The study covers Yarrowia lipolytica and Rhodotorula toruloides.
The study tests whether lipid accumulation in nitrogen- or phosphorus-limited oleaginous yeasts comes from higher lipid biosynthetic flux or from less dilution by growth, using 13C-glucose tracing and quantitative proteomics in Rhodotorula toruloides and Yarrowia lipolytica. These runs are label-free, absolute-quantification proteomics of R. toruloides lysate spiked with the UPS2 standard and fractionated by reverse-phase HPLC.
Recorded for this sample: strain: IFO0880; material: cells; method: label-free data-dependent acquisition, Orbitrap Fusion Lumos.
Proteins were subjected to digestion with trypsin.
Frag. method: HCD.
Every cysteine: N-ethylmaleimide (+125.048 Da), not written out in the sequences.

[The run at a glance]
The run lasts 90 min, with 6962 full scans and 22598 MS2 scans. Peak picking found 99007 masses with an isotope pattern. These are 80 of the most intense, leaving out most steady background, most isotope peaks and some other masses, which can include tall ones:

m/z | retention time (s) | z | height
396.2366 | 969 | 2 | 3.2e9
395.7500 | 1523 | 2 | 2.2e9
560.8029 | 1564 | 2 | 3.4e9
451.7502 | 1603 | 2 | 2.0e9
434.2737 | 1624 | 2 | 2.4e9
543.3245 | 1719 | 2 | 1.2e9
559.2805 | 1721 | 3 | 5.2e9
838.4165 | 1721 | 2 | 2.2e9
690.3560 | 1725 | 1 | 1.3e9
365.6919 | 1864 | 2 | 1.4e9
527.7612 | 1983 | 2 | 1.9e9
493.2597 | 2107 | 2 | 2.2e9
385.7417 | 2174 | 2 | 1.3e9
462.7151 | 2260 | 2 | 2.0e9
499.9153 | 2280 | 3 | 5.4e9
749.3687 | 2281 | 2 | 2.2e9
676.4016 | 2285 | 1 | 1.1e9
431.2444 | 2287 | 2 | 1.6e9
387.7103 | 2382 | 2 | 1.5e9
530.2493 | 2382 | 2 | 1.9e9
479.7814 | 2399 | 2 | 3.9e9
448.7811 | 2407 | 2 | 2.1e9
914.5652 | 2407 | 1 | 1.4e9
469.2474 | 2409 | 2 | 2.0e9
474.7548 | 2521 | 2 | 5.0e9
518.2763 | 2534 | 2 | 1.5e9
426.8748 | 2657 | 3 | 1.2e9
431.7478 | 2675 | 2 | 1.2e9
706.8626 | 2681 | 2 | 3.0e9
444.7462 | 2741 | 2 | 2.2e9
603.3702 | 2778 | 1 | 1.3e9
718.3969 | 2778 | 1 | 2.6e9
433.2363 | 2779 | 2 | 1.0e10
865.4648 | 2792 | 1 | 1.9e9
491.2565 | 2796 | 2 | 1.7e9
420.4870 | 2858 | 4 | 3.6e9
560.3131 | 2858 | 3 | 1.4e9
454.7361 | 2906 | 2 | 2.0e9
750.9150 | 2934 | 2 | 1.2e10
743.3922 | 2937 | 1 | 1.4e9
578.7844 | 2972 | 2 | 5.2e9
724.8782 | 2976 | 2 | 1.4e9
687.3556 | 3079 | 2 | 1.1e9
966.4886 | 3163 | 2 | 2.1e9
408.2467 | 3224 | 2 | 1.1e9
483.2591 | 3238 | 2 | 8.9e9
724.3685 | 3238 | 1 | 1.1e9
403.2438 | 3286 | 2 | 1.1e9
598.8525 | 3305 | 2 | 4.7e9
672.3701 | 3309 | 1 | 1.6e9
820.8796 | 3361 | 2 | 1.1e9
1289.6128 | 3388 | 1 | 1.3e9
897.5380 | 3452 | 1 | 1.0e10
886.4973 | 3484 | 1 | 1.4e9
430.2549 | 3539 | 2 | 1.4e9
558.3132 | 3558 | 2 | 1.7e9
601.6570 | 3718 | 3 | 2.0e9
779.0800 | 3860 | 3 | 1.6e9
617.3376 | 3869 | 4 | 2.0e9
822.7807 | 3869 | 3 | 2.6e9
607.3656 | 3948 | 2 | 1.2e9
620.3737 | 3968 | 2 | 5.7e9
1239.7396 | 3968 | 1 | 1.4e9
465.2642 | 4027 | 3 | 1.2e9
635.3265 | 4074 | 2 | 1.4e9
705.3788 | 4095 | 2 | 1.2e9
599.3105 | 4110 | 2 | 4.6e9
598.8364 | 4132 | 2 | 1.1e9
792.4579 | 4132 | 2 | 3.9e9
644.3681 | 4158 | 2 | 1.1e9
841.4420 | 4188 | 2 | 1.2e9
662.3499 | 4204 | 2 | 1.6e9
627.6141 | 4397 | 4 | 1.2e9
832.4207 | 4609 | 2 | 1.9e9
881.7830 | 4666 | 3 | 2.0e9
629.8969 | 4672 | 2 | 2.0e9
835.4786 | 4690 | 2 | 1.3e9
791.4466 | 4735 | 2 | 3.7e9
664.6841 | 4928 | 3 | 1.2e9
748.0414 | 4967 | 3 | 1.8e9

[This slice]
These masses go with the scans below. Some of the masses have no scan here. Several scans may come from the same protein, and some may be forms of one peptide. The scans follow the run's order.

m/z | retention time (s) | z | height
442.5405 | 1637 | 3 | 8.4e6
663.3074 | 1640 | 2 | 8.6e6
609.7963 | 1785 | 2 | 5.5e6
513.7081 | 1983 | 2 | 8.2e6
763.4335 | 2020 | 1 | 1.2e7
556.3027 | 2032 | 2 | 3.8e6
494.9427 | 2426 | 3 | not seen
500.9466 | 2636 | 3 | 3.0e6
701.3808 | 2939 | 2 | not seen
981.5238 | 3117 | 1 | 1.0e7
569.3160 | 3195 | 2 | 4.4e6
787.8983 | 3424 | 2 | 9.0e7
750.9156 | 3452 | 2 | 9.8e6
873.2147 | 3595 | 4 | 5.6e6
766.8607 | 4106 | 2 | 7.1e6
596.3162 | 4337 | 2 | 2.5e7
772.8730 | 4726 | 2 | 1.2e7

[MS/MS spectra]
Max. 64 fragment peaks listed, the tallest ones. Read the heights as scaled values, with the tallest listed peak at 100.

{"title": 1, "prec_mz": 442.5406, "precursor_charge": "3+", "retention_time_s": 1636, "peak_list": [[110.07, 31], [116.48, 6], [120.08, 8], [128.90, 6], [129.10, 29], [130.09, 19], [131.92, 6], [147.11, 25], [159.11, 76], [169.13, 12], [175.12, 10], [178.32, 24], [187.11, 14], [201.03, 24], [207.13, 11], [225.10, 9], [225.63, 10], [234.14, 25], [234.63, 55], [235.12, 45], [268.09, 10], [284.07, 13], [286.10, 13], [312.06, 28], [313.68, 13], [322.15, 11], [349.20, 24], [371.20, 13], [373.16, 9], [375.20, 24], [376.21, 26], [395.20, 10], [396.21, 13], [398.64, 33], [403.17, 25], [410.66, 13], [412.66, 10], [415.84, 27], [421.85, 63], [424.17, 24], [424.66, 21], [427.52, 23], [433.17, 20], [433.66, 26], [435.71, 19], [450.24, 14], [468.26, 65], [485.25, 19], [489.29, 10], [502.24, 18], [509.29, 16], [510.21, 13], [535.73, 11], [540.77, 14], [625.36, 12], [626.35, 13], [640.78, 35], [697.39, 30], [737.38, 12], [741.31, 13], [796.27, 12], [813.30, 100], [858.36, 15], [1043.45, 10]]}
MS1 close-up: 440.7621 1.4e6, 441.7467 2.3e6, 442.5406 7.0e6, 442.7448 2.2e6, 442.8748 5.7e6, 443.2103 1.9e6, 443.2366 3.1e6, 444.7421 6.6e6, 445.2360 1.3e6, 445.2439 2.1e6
Peptide: CQVMRDPHSK - 0.98
Fragment assignments:
  468.26 y4
  234.63 y4 2+
  110.07 imm. H
  129.10 y1-H2O
  403.17 int MRD
  234.14 y2
  147.11 y1
  435.71 y7 2+
  485.25 y8 2+
  130.09 y1-NH3
  502.24 int VMRD
  858.36 b6
  540.77 y9-NH3 2+
  450.24 y4-H2O
  371.20 y3
  322.15 int PHS
  225.63 y4-H2O 2+

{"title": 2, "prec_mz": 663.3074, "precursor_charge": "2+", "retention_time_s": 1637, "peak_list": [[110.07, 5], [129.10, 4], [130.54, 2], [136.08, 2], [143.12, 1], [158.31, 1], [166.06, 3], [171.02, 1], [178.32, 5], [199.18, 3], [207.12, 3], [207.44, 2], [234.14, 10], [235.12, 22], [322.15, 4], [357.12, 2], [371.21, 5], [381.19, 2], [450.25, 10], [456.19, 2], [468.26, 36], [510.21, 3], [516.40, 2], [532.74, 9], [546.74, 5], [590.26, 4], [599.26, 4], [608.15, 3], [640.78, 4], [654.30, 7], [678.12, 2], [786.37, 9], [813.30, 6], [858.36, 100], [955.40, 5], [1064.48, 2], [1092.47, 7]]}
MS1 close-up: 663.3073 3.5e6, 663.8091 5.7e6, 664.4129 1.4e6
Same neutral mass as scan 1, at another charge and at about the same time. Recurring here: scan 1's b6, y2, y3 and y4.
Peptide: CQVMRDPHSK - 0.98
Fragment assignments:
  858.36 b6
  468.26 y4
  235.12 int PH
  450.25 y4-H2O
  234.14 y2
  1092.47 b8
  654.30 prec-H2O 2+
  546.74 b8 2+
  110.07 imm. H
  955.40 b7
  371.21 y3
  590.26 b9 2+
  322.15 int PHS
  129.10 y1-H2O
  207.12 int PH-CO
  357.12 b2
  456.19 b3
  1064.48 a8

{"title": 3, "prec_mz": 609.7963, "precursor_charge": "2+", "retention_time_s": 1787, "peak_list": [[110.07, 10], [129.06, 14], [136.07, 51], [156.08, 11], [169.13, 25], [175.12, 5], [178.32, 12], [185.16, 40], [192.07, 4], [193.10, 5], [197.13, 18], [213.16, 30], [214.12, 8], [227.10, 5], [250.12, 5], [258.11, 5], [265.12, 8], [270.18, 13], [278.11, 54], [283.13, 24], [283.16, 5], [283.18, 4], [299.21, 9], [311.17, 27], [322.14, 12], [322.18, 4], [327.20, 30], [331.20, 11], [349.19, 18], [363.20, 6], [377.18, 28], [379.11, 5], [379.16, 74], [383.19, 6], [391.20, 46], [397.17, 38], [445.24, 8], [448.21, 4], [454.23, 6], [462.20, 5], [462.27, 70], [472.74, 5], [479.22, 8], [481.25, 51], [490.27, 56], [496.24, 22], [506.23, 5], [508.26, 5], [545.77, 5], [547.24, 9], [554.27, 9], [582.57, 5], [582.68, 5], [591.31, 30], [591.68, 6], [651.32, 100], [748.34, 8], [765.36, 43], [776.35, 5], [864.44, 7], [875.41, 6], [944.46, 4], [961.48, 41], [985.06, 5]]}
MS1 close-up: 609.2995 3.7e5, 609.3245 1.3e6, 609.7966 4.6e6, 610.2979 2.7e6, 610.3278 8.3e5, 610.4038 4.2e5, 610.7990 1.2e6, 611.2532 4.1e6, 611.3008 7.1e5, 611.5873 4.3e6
Peptide: GAEPVNPGNNLH - 0.99
Fragment assignments:
  651.32 y6
  481.25 y9 2+
  765.36 y7
  961.48 y9
  311.17 int PVN
  129.06 b2
  156.08 y1
  110.07 imm. H
  554.27 y5
  748.34 y7-NH3
  864.44 y8
  454.23 b5
  383.19 y7 2+
  545.77 y10 2+
  258.11 b3
  472.74 y9-NH3 2+
  944.46 y9-NH3

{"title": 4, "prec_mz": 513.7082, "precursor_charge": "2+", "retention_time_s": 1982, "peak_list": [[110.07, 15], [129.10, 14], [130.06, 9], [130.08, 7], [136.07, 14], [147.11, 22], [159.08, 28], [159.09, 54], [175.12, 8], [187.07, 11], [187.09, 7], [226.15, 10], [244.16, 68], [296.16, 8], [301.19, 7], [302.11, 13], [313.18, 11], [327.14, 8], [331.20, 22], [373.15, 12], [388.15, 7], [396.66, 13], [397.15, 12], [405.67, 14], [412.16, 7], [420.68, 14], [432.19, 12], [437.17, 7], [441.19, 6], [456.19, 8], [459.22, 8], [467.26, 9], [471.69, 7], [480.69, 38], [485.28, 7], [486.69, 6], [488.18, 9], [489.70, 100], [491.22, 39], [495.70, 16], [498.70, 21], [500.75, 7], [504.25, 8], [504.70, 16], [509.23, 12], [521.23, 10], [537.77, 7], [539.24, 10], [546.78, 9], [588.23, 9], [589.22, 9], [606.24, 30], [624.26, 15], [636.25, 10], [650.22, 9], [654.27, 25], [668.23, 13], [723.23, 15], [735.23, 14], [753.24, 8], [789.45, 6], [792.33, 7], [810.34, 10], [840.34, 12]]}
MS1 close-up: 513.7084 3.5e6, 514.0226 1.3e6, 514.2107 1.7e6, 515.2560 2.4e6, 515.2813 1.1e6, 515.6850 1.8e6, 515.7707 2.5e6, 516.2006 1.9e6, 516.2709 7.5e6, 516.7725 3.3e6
Peptide: no reliable match

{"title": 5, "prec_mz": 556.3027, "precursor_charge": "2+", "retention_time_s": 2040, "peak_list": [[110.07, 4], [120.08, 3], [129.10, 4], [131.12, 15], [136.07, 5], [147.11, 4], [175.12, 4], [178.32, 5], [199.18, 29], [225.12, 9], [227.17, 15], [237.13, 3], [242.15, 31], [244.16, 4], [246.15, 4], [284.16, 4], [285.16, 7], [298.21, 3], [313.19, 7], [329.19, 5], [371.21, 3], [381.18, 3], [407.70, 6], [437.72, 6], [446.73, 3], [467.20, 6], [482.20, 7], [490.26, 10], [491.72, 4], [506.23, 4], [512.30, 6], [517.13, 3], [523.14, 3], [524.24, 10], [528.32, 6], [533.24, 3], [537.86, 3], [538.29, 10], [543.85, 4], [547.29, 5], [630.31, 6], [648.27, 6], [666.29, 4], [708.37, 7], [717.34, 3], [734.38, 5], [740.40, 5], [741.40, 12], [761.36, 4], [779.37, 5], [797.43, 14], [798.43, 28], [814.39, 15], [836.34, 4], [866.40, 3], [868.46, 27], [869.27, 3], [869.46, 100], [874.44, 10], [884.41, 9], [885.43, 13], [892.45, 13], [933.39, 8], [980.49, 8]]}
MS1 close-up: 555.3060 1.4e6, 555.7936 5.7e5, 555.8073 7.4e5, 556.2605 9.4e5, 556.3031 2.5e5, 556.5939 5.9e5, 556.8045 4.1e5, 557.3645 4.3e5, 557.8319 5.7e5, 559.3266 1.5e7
Peptide: ILAPSPSDPSK - 0.99
Fragment assignments:
  199.18 a2
  227.17 b2
  814.39 y8
  885.43 y9
  980.49 y10-H2O
  313.19 y3-H2O
  407.70 y8 2+
  630.31 y6
  547.29 prec-H2O 2+
  129.10 y1-H2O
  147.11 y1
  717.34 y7
  298.21 b3

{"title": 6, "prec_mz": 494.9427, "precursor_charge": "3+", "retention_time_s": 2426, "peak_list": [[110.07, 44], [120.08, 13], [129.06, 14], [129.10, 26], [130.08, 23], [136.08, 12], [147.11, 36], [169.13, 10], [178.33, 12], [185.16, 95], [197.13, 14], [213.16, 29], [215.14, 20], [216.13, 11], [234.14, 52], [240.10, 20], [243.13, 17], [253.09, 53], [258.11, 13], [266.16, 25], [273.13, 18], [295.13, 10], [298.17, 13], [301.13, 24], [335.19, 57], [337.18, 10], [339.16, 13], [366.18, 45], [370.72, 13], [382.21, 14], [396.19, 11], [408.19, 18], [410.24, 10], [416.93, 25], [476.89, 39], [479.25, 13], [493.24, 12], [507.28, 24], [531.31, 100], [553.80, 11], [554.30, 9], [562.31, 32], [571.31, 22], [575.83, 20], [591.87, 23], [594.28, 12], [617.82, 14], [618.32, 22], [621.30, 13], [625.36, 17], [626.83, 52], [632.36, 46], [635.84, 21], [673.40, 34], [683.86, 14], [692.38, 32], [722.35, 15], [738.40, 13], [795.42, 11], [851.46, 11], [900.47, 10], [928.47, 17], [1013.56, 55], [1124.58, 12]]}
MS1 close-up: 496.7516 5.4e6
Peptide: VLEQLT(-h2o)GQTPVTSK - 0.80
Fragment assignments:
  531.31 y5
  185.16 a2
  335.19 y3
  1013.56 y10
  234.14 y2
  626.83 y12-H2O 2+
  632.36 y6
  147.11 y1
  692.38 y13 2+
  562.31 y11-H2O 2+
  213.16 b2
  129.10 y1-H2O
  266.16 y5 2+
  507.28 y10 2+
  130.08 y1-NH3
  571.31 y11 2+
  635.84 y12 2+
  215.14 int LE-CO
  240.10 int EQ-H2O
  243.13 int LE
  683.86 y13-NH3 2+
  197.13 int LT(-h2o)
  382.21 int QLT(-h2o)G
  298.17 int TPV
  258.11 int EQ
  1124.58 y11-NH3
  851.46 b8
  216.13 y2-H2O
  900.47 y9
  169.13 int LT(-h2o)-CO

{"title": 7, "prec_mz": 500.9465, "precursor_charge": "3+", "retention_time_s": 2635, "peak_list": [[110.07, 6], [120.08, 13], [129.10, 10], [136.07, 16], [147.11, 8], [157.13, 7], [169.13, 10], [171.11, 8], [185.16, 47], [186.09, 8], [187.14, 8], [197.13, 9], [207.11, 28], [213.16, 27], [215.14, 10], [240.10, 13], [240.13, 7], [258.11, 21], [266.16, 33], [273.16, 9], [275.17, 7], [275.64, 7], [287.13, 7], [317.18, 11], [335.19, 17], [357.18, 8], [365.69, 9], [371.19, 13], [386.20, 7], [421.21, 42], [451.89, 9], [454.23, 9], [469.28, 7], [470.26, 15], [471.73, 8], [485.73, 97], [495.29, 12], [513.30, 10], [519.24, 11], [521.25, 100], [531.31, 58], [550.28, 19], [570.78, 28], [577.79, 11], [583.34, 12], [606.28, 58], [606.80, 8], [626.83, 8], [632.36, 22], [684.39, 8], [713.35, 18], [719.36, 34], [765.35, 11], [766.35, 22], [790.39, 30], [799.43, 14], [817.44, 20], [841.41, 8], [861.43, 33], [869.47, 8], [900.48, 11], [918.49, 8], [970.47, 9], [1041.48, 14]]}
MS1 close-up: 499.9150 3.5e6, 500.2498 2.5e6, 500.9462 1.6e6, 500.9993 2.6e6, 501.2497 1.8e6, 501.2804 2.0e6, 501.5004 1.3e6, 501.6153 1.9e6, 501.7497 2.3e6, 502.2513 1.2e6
Peptide: VLEQLTGQTPVTSK - 0.99
Fragment assignments:
  531.31 y5
  185.16 a2
  266.16 y5 2+
  213.16 b2
  632.36 y6
  817.44 y8
  335.19 y3
  470.26 b4
  799.43 y8-H2O
  371.19 int LEQ
  583.34 b5
  317.18 y3-H2O
  900.48 y9-H2O
  513.30 y5-H2O
  129.10 y1-H2O
  147.11 y1
  684.39 b6
  869.47 b8
  918.49 y9
  287.13 int TGQ
Probably mixed in: RHNAAYQEAVAALSDEQK (4+), giving y2 275.17, y4 519.24, b5 550.28, b6 713.35, y6 719.36, y7 790.39, b7 841.41, y8 861.43, b9 1041.48

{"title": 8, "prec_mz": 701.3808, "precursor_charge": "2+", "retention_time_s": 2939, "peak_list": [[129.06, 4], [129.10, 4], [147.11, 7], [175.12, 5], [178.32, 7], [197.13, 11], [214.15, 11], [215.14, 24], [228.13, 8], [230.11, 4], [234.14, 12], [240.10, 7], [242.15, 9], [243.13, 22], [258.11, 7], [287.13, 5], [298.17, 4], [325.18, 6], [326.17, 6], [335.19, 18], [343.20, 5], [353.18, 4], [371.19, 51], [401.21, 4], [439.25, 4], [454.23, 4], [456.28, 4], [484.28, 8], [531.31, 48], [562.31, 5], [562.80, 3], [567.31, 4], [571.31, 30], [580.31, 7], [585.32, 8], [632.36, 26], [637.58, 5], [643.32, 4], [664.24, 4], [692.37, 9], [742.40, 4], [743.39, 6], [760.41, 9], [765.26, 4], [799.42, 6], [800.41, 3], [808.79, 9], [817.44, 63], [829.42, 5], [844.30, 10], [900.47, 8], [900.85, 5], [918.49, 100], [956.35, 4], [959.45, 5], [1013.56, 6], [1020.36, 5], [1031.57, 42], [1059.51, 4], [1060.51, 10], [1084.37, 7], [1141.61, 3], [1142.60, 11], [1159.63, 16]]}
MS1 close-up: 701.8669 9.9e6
Against scan 7, the neutral mass is about 99.07 Da lighter. Recurring here: scan 7's y1, y3, y5, y6, y8 and y9. Moved by the same mass: that scan's b4 to 371.19 (b3 here), b5 to 484.28 (b4 here), b6 to 585.32 (b5 here).
Peptide: LEQLTGQTPVTSK - 0.99
Fragment assignments:
  918.49 y9
  817.44 y8
  371.19 b3
  531.31 y5
  1031.57 y10
  571.31 y11-H2O 2+
  632.36 y6
  215.14 a2
  243.13 b2
  335.19 y3
  1159.63 y11
  234.14 y2
  214.15 int QL-CO
  1142.60 y11-NH3
  197.13 int PV
  760.41 y7
  242.15 int QL
  692.37 prec-H2O 2+
  585.32 b5
  484.28 b4
  900.47 y9-H2O
  258.11 int EQ
  240.10 int EQ-H2O
  147.11 y1
  580.31 y11 2+
  743.39 y7-NH3
  1013.56 y10-H2O
  799.42 y8-H2O
  287.13 int TGQ
  343.20 a3
  298.17 int TPV
  353.18 b3-H2O
  129.10 y1-H2O
  230.11 int QT
  456.28 a4
  567.31 b5-H2O
  742.40 y7-H2O
  800.41 y8-NH3
  1141.61 y11-H2O

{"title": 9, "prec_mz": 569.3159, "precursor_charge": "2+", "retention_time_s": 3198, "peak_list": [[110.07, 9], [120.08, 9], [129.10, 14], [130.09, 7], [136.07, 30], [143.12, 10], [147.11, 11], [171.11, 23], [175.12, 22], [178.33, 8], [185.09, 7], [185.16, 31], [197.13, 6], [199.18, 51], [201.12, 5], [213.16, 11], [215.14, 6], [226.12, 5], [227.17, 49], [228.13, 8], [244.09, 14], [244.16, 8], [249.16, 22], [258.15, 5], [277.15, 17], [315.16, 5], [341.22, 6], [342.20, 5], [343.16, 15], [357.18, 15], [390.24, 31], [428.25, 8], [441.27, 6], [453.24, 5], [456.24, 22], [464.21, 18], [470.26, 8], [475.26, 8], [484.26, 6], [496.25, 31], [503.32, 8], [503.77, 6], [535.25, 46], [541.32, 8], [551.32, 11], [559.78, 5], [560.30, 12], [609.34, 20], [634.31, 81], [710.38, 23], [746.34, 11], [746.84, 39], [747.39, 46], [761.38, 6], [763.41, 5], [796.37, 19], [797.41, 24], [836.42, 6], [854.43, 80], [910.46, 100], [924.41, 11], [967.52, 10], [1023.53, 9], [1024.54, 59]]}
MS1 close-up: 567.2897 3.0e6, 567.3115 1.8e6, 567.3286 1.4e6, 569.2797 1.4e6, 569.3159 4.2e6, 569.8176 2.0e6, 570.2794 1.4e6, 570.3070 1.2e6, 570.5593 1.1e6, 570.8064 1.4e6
Peptide: IGLGSTLGYTR - 0.99
Fragment assignments:
  854.43 y8
  1024.54 y10
  496.25 y4
  136.07 imm. Y
  797.41 y7
  171.11 b2
  710.38 y6
  175.12 y1
  609.34 y5
  143.12 a2
  967.52 y9
  228.13 int GLG
  428.25 b5
  475.26 y9-H2O 2+
  341.22 b4
  484.26 y9 2+
  503.77 y10-H2O 2+
  315.16 int GLGS
  258.15 int LGS

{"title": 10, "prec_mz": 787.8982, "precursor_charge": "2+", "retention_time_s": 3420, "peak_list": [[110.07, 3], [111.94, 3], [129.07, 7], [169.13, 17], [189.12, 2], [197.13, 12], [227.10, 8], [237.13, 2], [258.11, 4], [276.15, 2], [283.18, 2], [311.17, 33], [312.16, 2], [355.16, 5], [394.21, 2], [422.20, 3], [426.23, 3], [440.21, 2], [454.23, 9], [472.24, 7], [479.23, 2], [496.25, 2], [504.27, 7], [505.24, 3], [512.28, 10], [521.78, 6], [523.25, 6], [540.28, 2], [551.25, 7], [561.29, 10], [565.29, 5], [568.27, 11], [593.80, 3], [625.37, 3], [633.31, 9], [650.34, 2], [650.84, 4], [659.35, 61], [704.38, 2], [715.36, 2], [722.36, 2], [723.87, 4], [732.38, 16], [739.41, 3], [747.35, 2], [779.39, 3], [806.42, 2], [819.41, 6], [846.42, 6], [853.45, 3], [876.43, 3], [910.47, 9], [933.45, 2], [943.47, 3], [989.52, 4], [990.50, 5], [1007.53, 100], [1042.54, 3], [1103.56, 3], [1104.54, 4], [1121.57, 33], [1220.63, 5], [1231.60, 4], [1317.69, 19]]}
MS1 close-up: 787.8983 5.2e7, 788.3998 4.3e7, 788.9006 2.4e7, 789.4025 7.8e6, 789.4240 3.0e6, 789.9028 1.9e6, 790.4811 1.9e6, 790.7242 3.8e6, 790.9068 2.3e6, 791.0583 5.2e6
Against scan 3, the neutral mass is about 356.20 Da heavier. Recurring here: scan 3's b2, b3 and b5. Shifted by that mass, divided by the ion's charge: that scan's y1 to 512.28 (y5 here), y5 to 910.47 (y9 here), y6 to 1007.53 (y10 here), y7 to 1121.57 (y11 here), y7 2+ to 561.29 (y11 2+ here).
Peptide: GAEPVNPGNNLHVSGL - 0.99
Fragment assignments:
  1007.53 y10
  659.35 y13 2+
  311.17 int PVN
  1121.57 y11
  1317.69 y13
  169.13 int PV-CO
  197.13 int PV
  568.27 b6
  512.28 y5
  561.29 y11 2+
  633.31 int PGNNLH
  910.47 y9
  454.23 b5
  227.10 int EP
  504.27 y10 2+
  551.25 b6-NH3
  129.07 b2
  990.50 y10-NH3
  1220.63 y12
  355.16 b4
  258.11 b3
  989.52 y10-H2O
  723.87 y14 2+
  1104.54 y11-NH3
  650.84 y13-NH3 2+
  426.23 a5
  779.39 prec-NH3 2+
  739.41 y7
  853.45 y8
  625.37 y6
  1103.56 y11-H2O
  110.07 imm. H
  650.34 y13-H2O 2+
  496.25 int PGNNL
  237.13 int HV
  276.15 y3
  540.28 a6
  715.36 y14-NH3 2+
  189.12 y2
  440.21 int EPVN

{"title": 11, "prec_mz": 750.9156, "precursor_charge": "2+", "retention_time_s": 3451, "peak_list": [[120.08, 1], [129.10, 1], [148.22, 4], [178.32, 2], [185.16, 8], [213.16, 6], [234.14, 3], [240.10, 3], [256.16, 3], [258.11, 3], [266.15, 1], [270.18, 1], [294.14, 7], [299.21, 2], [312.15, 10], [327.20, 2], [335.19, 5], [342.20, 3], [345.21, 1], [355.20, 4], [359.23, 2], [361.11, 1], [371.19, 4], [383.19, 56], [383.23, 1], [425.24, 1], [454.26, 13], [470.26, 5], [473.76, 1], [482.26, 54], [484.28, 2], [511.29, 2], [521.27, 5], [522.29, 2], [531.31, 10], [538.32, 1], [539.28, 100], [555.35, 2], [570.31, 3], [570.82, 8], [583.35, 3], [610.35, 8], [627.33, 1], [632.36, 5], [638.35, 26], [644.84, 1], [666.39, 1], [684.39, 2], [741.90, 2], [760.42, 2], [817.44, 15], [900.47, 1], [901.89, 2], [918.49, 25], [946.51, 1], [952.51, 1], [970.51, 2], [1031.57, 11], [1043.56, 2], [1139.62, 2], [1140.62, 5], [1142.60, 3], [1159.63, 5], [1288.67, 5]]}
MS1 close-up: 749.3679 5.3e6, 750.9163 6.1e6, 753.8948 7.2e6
The same neutral mass as scan 7, at another charge, but 14 min later. Recurring here: scan 7's b4, b5, b6, y3, y5, y6, y8 and y9.
Peptide: VLEQLTGQTPVTSK - 0.99
Fragment assignments:
  918.49 y9
  817.44 y8
  1031.57 y10
  531.31 y5
  185.16 a2
  213.16 b2
  1288.67 y12
  632.36 y6
  470.26 b4
  1159.63 y11
  335.19 y3
  371.19 int LEQ
  234.14 y2
  342.20 b3
  1142.60 y11-NH3
  583.35 b5
  760.42 y7
  970.51 b9
  741.90 prec-H2O 2+
  555.35 a5
  684.39 b6
  484.28 int LEQL
  952.51 b9-H2O
  900.47 y9-H2O
  129.10 y1-H2O
  666.39 b6-H2O
  644.84 y12 2+

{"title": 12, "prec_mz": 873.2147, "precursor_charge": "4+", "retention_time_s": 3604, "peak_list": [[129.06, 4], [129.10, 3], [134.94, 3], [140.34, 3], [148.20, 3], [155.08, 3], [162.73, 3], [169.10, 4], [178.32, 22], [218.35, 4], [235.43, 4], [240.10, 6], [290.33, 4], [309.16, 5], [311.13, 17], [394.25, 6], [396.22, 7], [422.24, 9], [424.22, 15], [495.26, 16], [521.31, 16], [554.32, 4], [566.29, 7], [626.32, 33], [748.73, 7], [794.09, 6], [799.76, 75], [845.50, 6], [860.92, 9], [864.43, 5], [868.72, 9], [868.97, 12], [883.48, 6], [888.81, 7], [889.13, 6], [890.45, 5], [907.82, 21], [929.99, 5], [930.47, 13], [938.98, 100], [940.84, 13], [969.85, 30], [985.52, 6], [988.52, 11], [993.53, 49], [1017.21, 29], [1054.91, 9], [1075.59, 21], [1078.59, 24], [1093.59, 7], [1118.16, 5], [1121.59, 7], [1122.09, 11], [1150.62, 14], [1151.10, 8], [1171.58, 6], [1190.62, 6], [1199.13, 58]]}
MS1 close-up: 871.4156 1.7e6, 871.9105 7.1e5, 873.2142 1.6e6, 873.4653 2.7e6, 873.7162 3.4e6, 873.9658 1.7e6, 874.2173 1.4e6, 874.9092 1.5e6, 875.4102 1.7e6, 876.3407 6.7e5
Peptide: QQALAASVGGPLPGPGLVPPQGPNTNSNANRRPTR - 0.90
Fragment assignments:
  938.98 y17 2+
  799.76 y23 3+
  1199.13 y23 2+
  993.53 y30 3+
  626.32 y17 3+
  969.85 y29 3+
  1017.21 y31 3+
  1078.59 y33 3+
  1075.59 b12-H2O
  907.82 y27 3+
  311.13 b3-NH3
  495.26 b5-NH3
  521.31 int PGPGLV
  424.22 b4-NH3
  1150.62 y22 2+
  940.84 y28 3+
  930.47 y17-NH3 2+
  868.97 prec-NH3 4+
  1122.09 y21 2+
  988.52 y18 2+
  868.72 prec-H2O 4+
  1054.91 y32 3+
  888.81 y26 3+
  566.29 b6-NH3
  1093.59 b12
  1190.62 y23-NH3 2+
  240.10 b2-NH3
  883.48 b10
  929.99 y17-H2O 2+
  309.16 int PGPG
  890.45 y16 2+
  155.08 int GP

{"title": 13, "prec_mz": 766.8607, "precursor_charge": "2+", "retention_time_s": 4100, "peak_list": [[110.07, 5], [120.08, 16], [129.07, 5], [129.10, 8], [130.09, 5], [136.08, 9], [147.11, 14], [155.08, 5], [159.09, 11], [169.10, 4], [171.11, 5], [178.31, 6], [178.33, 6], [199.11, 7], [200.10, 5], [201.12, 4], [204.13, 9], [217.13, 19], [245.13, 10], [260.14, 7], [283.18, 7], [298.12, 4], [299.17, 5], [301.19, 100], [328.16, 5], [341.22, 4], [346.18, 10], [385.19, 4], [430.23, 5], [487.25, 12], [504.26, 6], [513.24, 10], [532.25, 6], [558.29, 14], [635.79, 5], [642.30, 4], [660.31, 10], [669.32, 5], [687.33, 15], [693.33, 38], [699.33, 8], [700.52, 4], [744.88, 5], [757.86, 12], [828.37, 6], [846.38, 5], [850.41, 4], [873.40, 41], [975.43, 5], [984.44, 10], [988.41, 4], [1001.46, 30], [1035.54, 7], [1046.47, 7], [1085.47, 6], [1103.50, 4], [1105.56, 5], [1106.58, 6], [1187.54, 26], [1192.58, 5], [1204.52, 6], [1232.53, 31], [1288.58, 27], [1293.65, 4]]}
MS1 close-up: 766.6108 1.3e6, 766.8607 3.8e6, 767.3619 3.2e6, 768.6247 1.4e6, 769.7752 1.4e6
Peptide: FPTWQWEAGEPGK - 0.99
Fragment assignments:
  301.19 y3
  873.40 y8
  693.33 y12 2+
  1232.53 b10
  1001.46 y9
  1288.58 y11
  1187.54 y10
  217.13 a2
  120.08 imm. F
  687.33 y7
  147.11 y1
  558.29 y6
  757.86 prec-H2O 2+
  487.25 y5
  159.09 imm. W
  245.13 b2
  346.18 b3
  660.31 b5
  984.44 y9-NH3
  513.24 int PTWQ
  204.13 y2
  129.10 y1-H2O
  199.11 int PT
  283.18 y3-H2O
  1046.47 b8
  1085.47 b9-H2O
  504.26 a4
  828.37 int PTWQWE
  532.25 b4
  130.09 y1-NH3
  171.11 int PT-CO
  846.38 b6
  155.08 int PG
  635.79 y11-H2O 2+
  129.07 int AG
  430.23 y4
  669.32 y7-H2O
  328.16 b3-H2O
  975.43 b7
  642.30 b5-H2O
  385.19 int PTW
  1103.50 b9

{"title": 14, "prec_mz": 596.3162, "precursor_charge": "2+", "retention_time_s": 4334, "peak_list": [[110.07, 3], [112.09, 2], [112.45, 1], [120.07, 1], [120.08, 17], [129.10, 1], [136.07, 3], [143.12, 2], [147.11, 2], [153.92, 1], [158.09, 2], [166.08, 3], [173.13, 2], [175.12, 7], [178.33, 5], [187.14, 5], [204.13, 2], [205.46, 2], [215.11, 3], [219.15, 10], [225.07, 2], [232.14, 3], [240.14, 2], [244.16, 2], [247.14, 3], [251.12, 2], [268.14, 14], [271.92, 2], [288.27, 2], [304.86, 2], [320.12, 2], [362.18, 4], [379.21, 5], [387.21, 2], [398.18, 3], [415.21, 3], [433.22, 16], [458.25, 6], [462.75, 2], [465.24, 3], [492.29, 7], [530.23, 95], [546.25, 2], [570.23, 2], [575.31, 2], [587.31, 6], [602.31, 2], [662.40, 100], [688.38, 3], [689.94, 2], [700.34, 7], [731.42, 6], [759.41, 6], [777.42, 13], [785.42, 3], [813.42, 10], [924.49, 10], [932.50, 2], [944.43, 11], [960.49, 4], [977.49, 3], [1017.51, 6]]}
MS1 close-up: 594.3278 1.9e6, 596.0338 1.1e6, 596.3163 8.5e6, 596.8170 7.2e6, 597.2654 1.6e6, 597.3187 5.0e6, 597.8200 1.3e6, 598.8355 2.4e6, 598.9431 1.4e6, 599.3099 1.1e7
Peptide: (pyro)-QRFDGILFGR - 0.99
Fragment assignments:
  662.40 y6
  530.23 b4
  120.08 imm. F
  268.14 b2
  777.42 y7
  813.42 b7
  924.49 y8
  492.29 y4
  700.34 b6
  175.12 y1
  1017.51 b9
  587.31 prec-H2O 2+
  759.41 y7-H2O
  379.21 y3
  362.18 y3-NH3
  960.49 b8
  215.11 y2-NH3
  415.21 b3
  398.18 b3-NH3
  232.14 y2
  158.09 y1-NH3
  462.75 y8 2+
  932.50 a8
  112.09 imm. R-NH3
  570.23 b5-NH3
  320.12 int FDG
  251.12 b2-NH3
  240.14 a2

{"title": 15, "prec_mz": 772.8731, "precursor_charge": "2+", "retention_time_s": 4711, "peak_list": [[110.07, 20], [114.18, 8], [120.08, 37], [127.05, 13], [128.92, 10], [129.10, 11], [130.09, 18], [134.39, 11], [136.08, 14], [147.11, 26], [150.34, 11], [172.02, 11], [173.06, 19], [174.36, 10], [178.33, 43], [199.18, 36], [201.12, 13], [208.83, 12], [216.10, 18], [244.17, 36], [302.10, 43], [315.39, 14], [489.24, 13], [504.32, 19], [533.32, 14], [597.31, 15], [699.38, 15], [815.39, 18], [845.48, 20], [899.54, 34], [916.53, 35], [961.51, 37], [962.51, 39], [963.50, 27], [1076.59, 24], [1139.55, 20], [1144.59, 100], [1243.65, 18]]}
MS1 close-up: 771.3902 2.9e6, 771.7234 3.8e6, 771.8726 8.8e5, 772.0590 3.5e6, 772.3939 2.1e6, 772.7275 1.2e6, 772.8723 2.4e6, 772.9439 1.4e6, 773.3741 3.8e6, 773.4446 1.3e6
Peptide: GDEVCANLNFLPK - 0.99
Fragment assignments:
  1144.59 y9
  302.10 b3
  120.08 imm. F
  244.17 y2
  916.53 y8
  147.11 y1
  845.48 y7
  173.06 b2
  504.32 y4
  130.09 y1-NH3
  1243.65 y10
  489.24 int NLNF
  129.10 y1-H2O

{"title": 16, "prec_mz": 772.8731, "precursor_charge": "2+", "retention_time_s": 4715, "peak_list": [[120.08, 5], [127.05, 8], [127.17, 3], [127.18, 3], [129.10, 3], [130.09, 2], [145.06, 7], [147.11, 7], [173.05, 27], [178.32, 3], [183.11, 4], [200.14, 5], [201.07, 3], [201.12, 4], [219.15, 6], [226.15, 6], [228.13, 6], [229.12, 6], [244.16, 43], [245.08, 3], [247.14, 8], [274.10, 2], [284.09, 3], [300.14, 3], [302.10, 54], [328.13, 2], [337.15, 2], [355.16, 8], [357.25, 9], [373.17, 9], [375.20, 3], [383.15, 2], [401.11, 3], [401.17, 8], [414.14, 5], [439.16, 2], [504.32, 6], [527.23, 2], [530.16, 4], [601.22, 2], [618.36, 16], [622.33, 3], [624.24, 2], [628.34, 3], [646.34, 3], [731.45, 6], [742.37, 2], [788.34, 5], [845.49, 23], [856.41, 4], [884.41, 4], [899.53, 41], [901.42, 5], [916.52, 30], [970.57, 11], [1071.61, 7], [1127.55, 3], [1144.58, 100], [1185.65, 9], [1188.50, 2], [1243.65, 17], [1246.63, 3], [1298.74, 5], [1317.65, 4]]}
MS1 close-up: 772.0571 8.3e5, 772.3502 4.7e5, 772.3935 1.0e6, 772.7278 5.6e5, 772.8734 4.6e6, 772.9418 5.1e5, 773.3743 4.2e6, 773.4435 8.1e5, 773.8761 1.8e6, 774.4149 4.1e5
Same precursor as scan 15 and at about the same time. The peaks in common include scan 15's b3, y1, y2, y4, y7, y8, y9 and y10.
Peptide: GDEVCANLNFLPK - 0.99
Fragment assignments:
  1144.58 y9
  302.10 b3
  244.16 y2
  916.52 y8
  173.05 b2
  845.49 y7
  1243.65 y10
  618.36 y5
  373.17 a4
  357.25 y3
  401.17 b4
  147.11 y1
  145.06 a2
  731.45 y6
  504.32 y4
  228.13 int NL
  229.12 int EV
  226.15 y2-H2O
  120.08 imm. F
  414.14 int CAN
  200.14 int NL-CO
  201.12 int EV-CO
  1127.55 y9-NH3
  375.20 int LNF
  622.33 y10 2+
  284.09 b3-H2O
  245.08 int DE
  129.10 y1-H2O
  300.14 int VC-CO
  527.23 int CANL
  130.09 y1-NH3
  328.13 int VC
  274.10 a3
  1188.50 b10
Probably mixed in: FVLNTAPLAIATTGR (2+), giving b2 247.14, y9 899.53, y10 970.57, y11 1071.61, y12 1185.65, y13 1298.74

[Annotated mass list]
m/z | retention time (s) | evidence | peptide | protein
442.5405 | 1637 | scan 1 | CQVMRDPHSK | BY PROTMAP: gi|472582411|gb|EMS20097.1| transformer-SR ribonucleoprotein [Rhodosporidium toruloides NP11] gi|647402461|emb|CDR48717.1| RHTO0S19e03136g1_1 [Rhodosporidium toruloides] (A0A0K3CLN8)
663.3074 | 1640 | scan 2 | CQVMRDPHSK | BY PROTMAP: gi|472582411|gb|EMS20097.1| transformer-SR ribonucleoprotein [Rhodosporidium toruloides NP11] gi|647402461|emb|CDR48717.1| RHTO0S19e03136g1_1 [Rhodosporidium toruloides] (A0A0K3CLN8)
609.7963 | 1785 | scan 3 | GAEPVNPGNNLH | BY PROTMAP: gi|472582411|gb|EMS20097.1| transformer-SR ribonucleoprotein [Rhodosporidium toruloides NP11] gi|647402461|emb|CDR48717.1| RHTO0S19e03136g1_1 [Rhodosporidium toruloides] (A0A0K3CLN8)
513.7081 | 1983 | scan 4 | unlabelled | -
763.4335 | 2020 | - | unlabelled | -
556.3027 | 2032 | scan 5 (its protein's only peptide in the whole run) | ILAPSPSDPSK | Lactonase, 7-bladed beta-propeller-domain containing protein (A0A0K3CEF4) (rests on one peptide)
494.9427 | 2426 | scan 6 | VLEQLT(-h2o)GQTPVTSK (uncertain) | Ribosomal protein L5 domain-containing protein (A0A2T0A4C1), if the peptide is right
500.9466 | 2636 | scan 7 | VLEQLTGQTPVTSK | Ribosomal protein L5 domain-containing protein (A0A2T0A4C1)
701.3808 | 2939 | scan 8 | LEQLTGQTPVTSK | Ribosomal protein L5 domain-containing protein (A0A2T0A4C1)
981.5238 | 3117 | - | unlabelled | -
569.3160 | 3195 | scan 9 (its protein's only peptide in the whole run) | IGLGSTLGYTR | peptidyl-tRNA hydrolase (A0A511KFR4) (rests on one peptide)
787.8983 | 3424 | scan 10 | GAEPVNPGNNLHVSGL | BY PROTMAP: gi|472582411|gb|EMS20097.1| transformer-SR ribonucleoprotein [Rhodosporidium toruloides NP11] gi|647402461|emb|CDR48717.1| RHTO0S19e03136g1_1 [Rhodosporidium toruloides] (A0A0K3CLN8)
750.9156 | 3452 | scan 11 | VLEQLTGQTPVTSK | Ribosomal protein L5 domain-containing protein (A0A2T0A4C1)
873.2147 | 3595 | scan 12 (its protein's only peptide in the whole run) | QQALAASVGGPLPGPGLVPPQGPNTNSNANRRPTR | BY PROTMAP: gi|472587392|gb|EMS24891.1| DNA topoisomerase 2-associated protein PAT1 [Rhodosporidium toruloides NP11] gi|647401322|emb|CDR47487.1| RHTO0S14e04192g1_1 [Rhodosporidium toruloides] (A0A0K3C7F9) (rests on one peptide)
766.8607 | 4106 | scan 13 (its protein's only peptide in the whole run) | FPTWQWEAGEPGK | Autophagy-related protein 3 (A0A2T0AD59) (rests on one peptide)
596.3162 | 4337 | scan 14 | (pyro)-QRFDGILFGR | Ribosomal protein L5 domain-containing protein (A0A2T0A4C1)
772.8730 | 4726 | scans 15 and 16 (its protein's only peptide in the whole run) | GDEVCANLNFLPK | Protein similar to CwfJ C-terminus 1-domain containing protein (A0A2T0A774) (rests on one peptide)

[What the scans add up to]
- Scans 1, 2, 3 and 10: 3 peptides of BY PROTMAP: gi|472582411|gb|EMS20097.1| transformer-SR ribonucleoprotein [Rhodosporidium toruloides NP11] gi|647402461|emb|CDR48717.1| RHTO0S19e03136g1_1 [Rhodosporidium toruloides] (FGENESH: predicted gene_13.265, A0A0K3CLN8). These scans cover residues 53-68 and 90-99 of its 265 residues.
- Scans 7, 8, 11 and 14: 3 peptides of Ribosomal protein L5 domain-containing protein (AAT19DRAFT_16754, A0A2T0A4C1). These scans cover residues 39-52 and 168-177 of its 177 residues. Scan 6 may belong here too.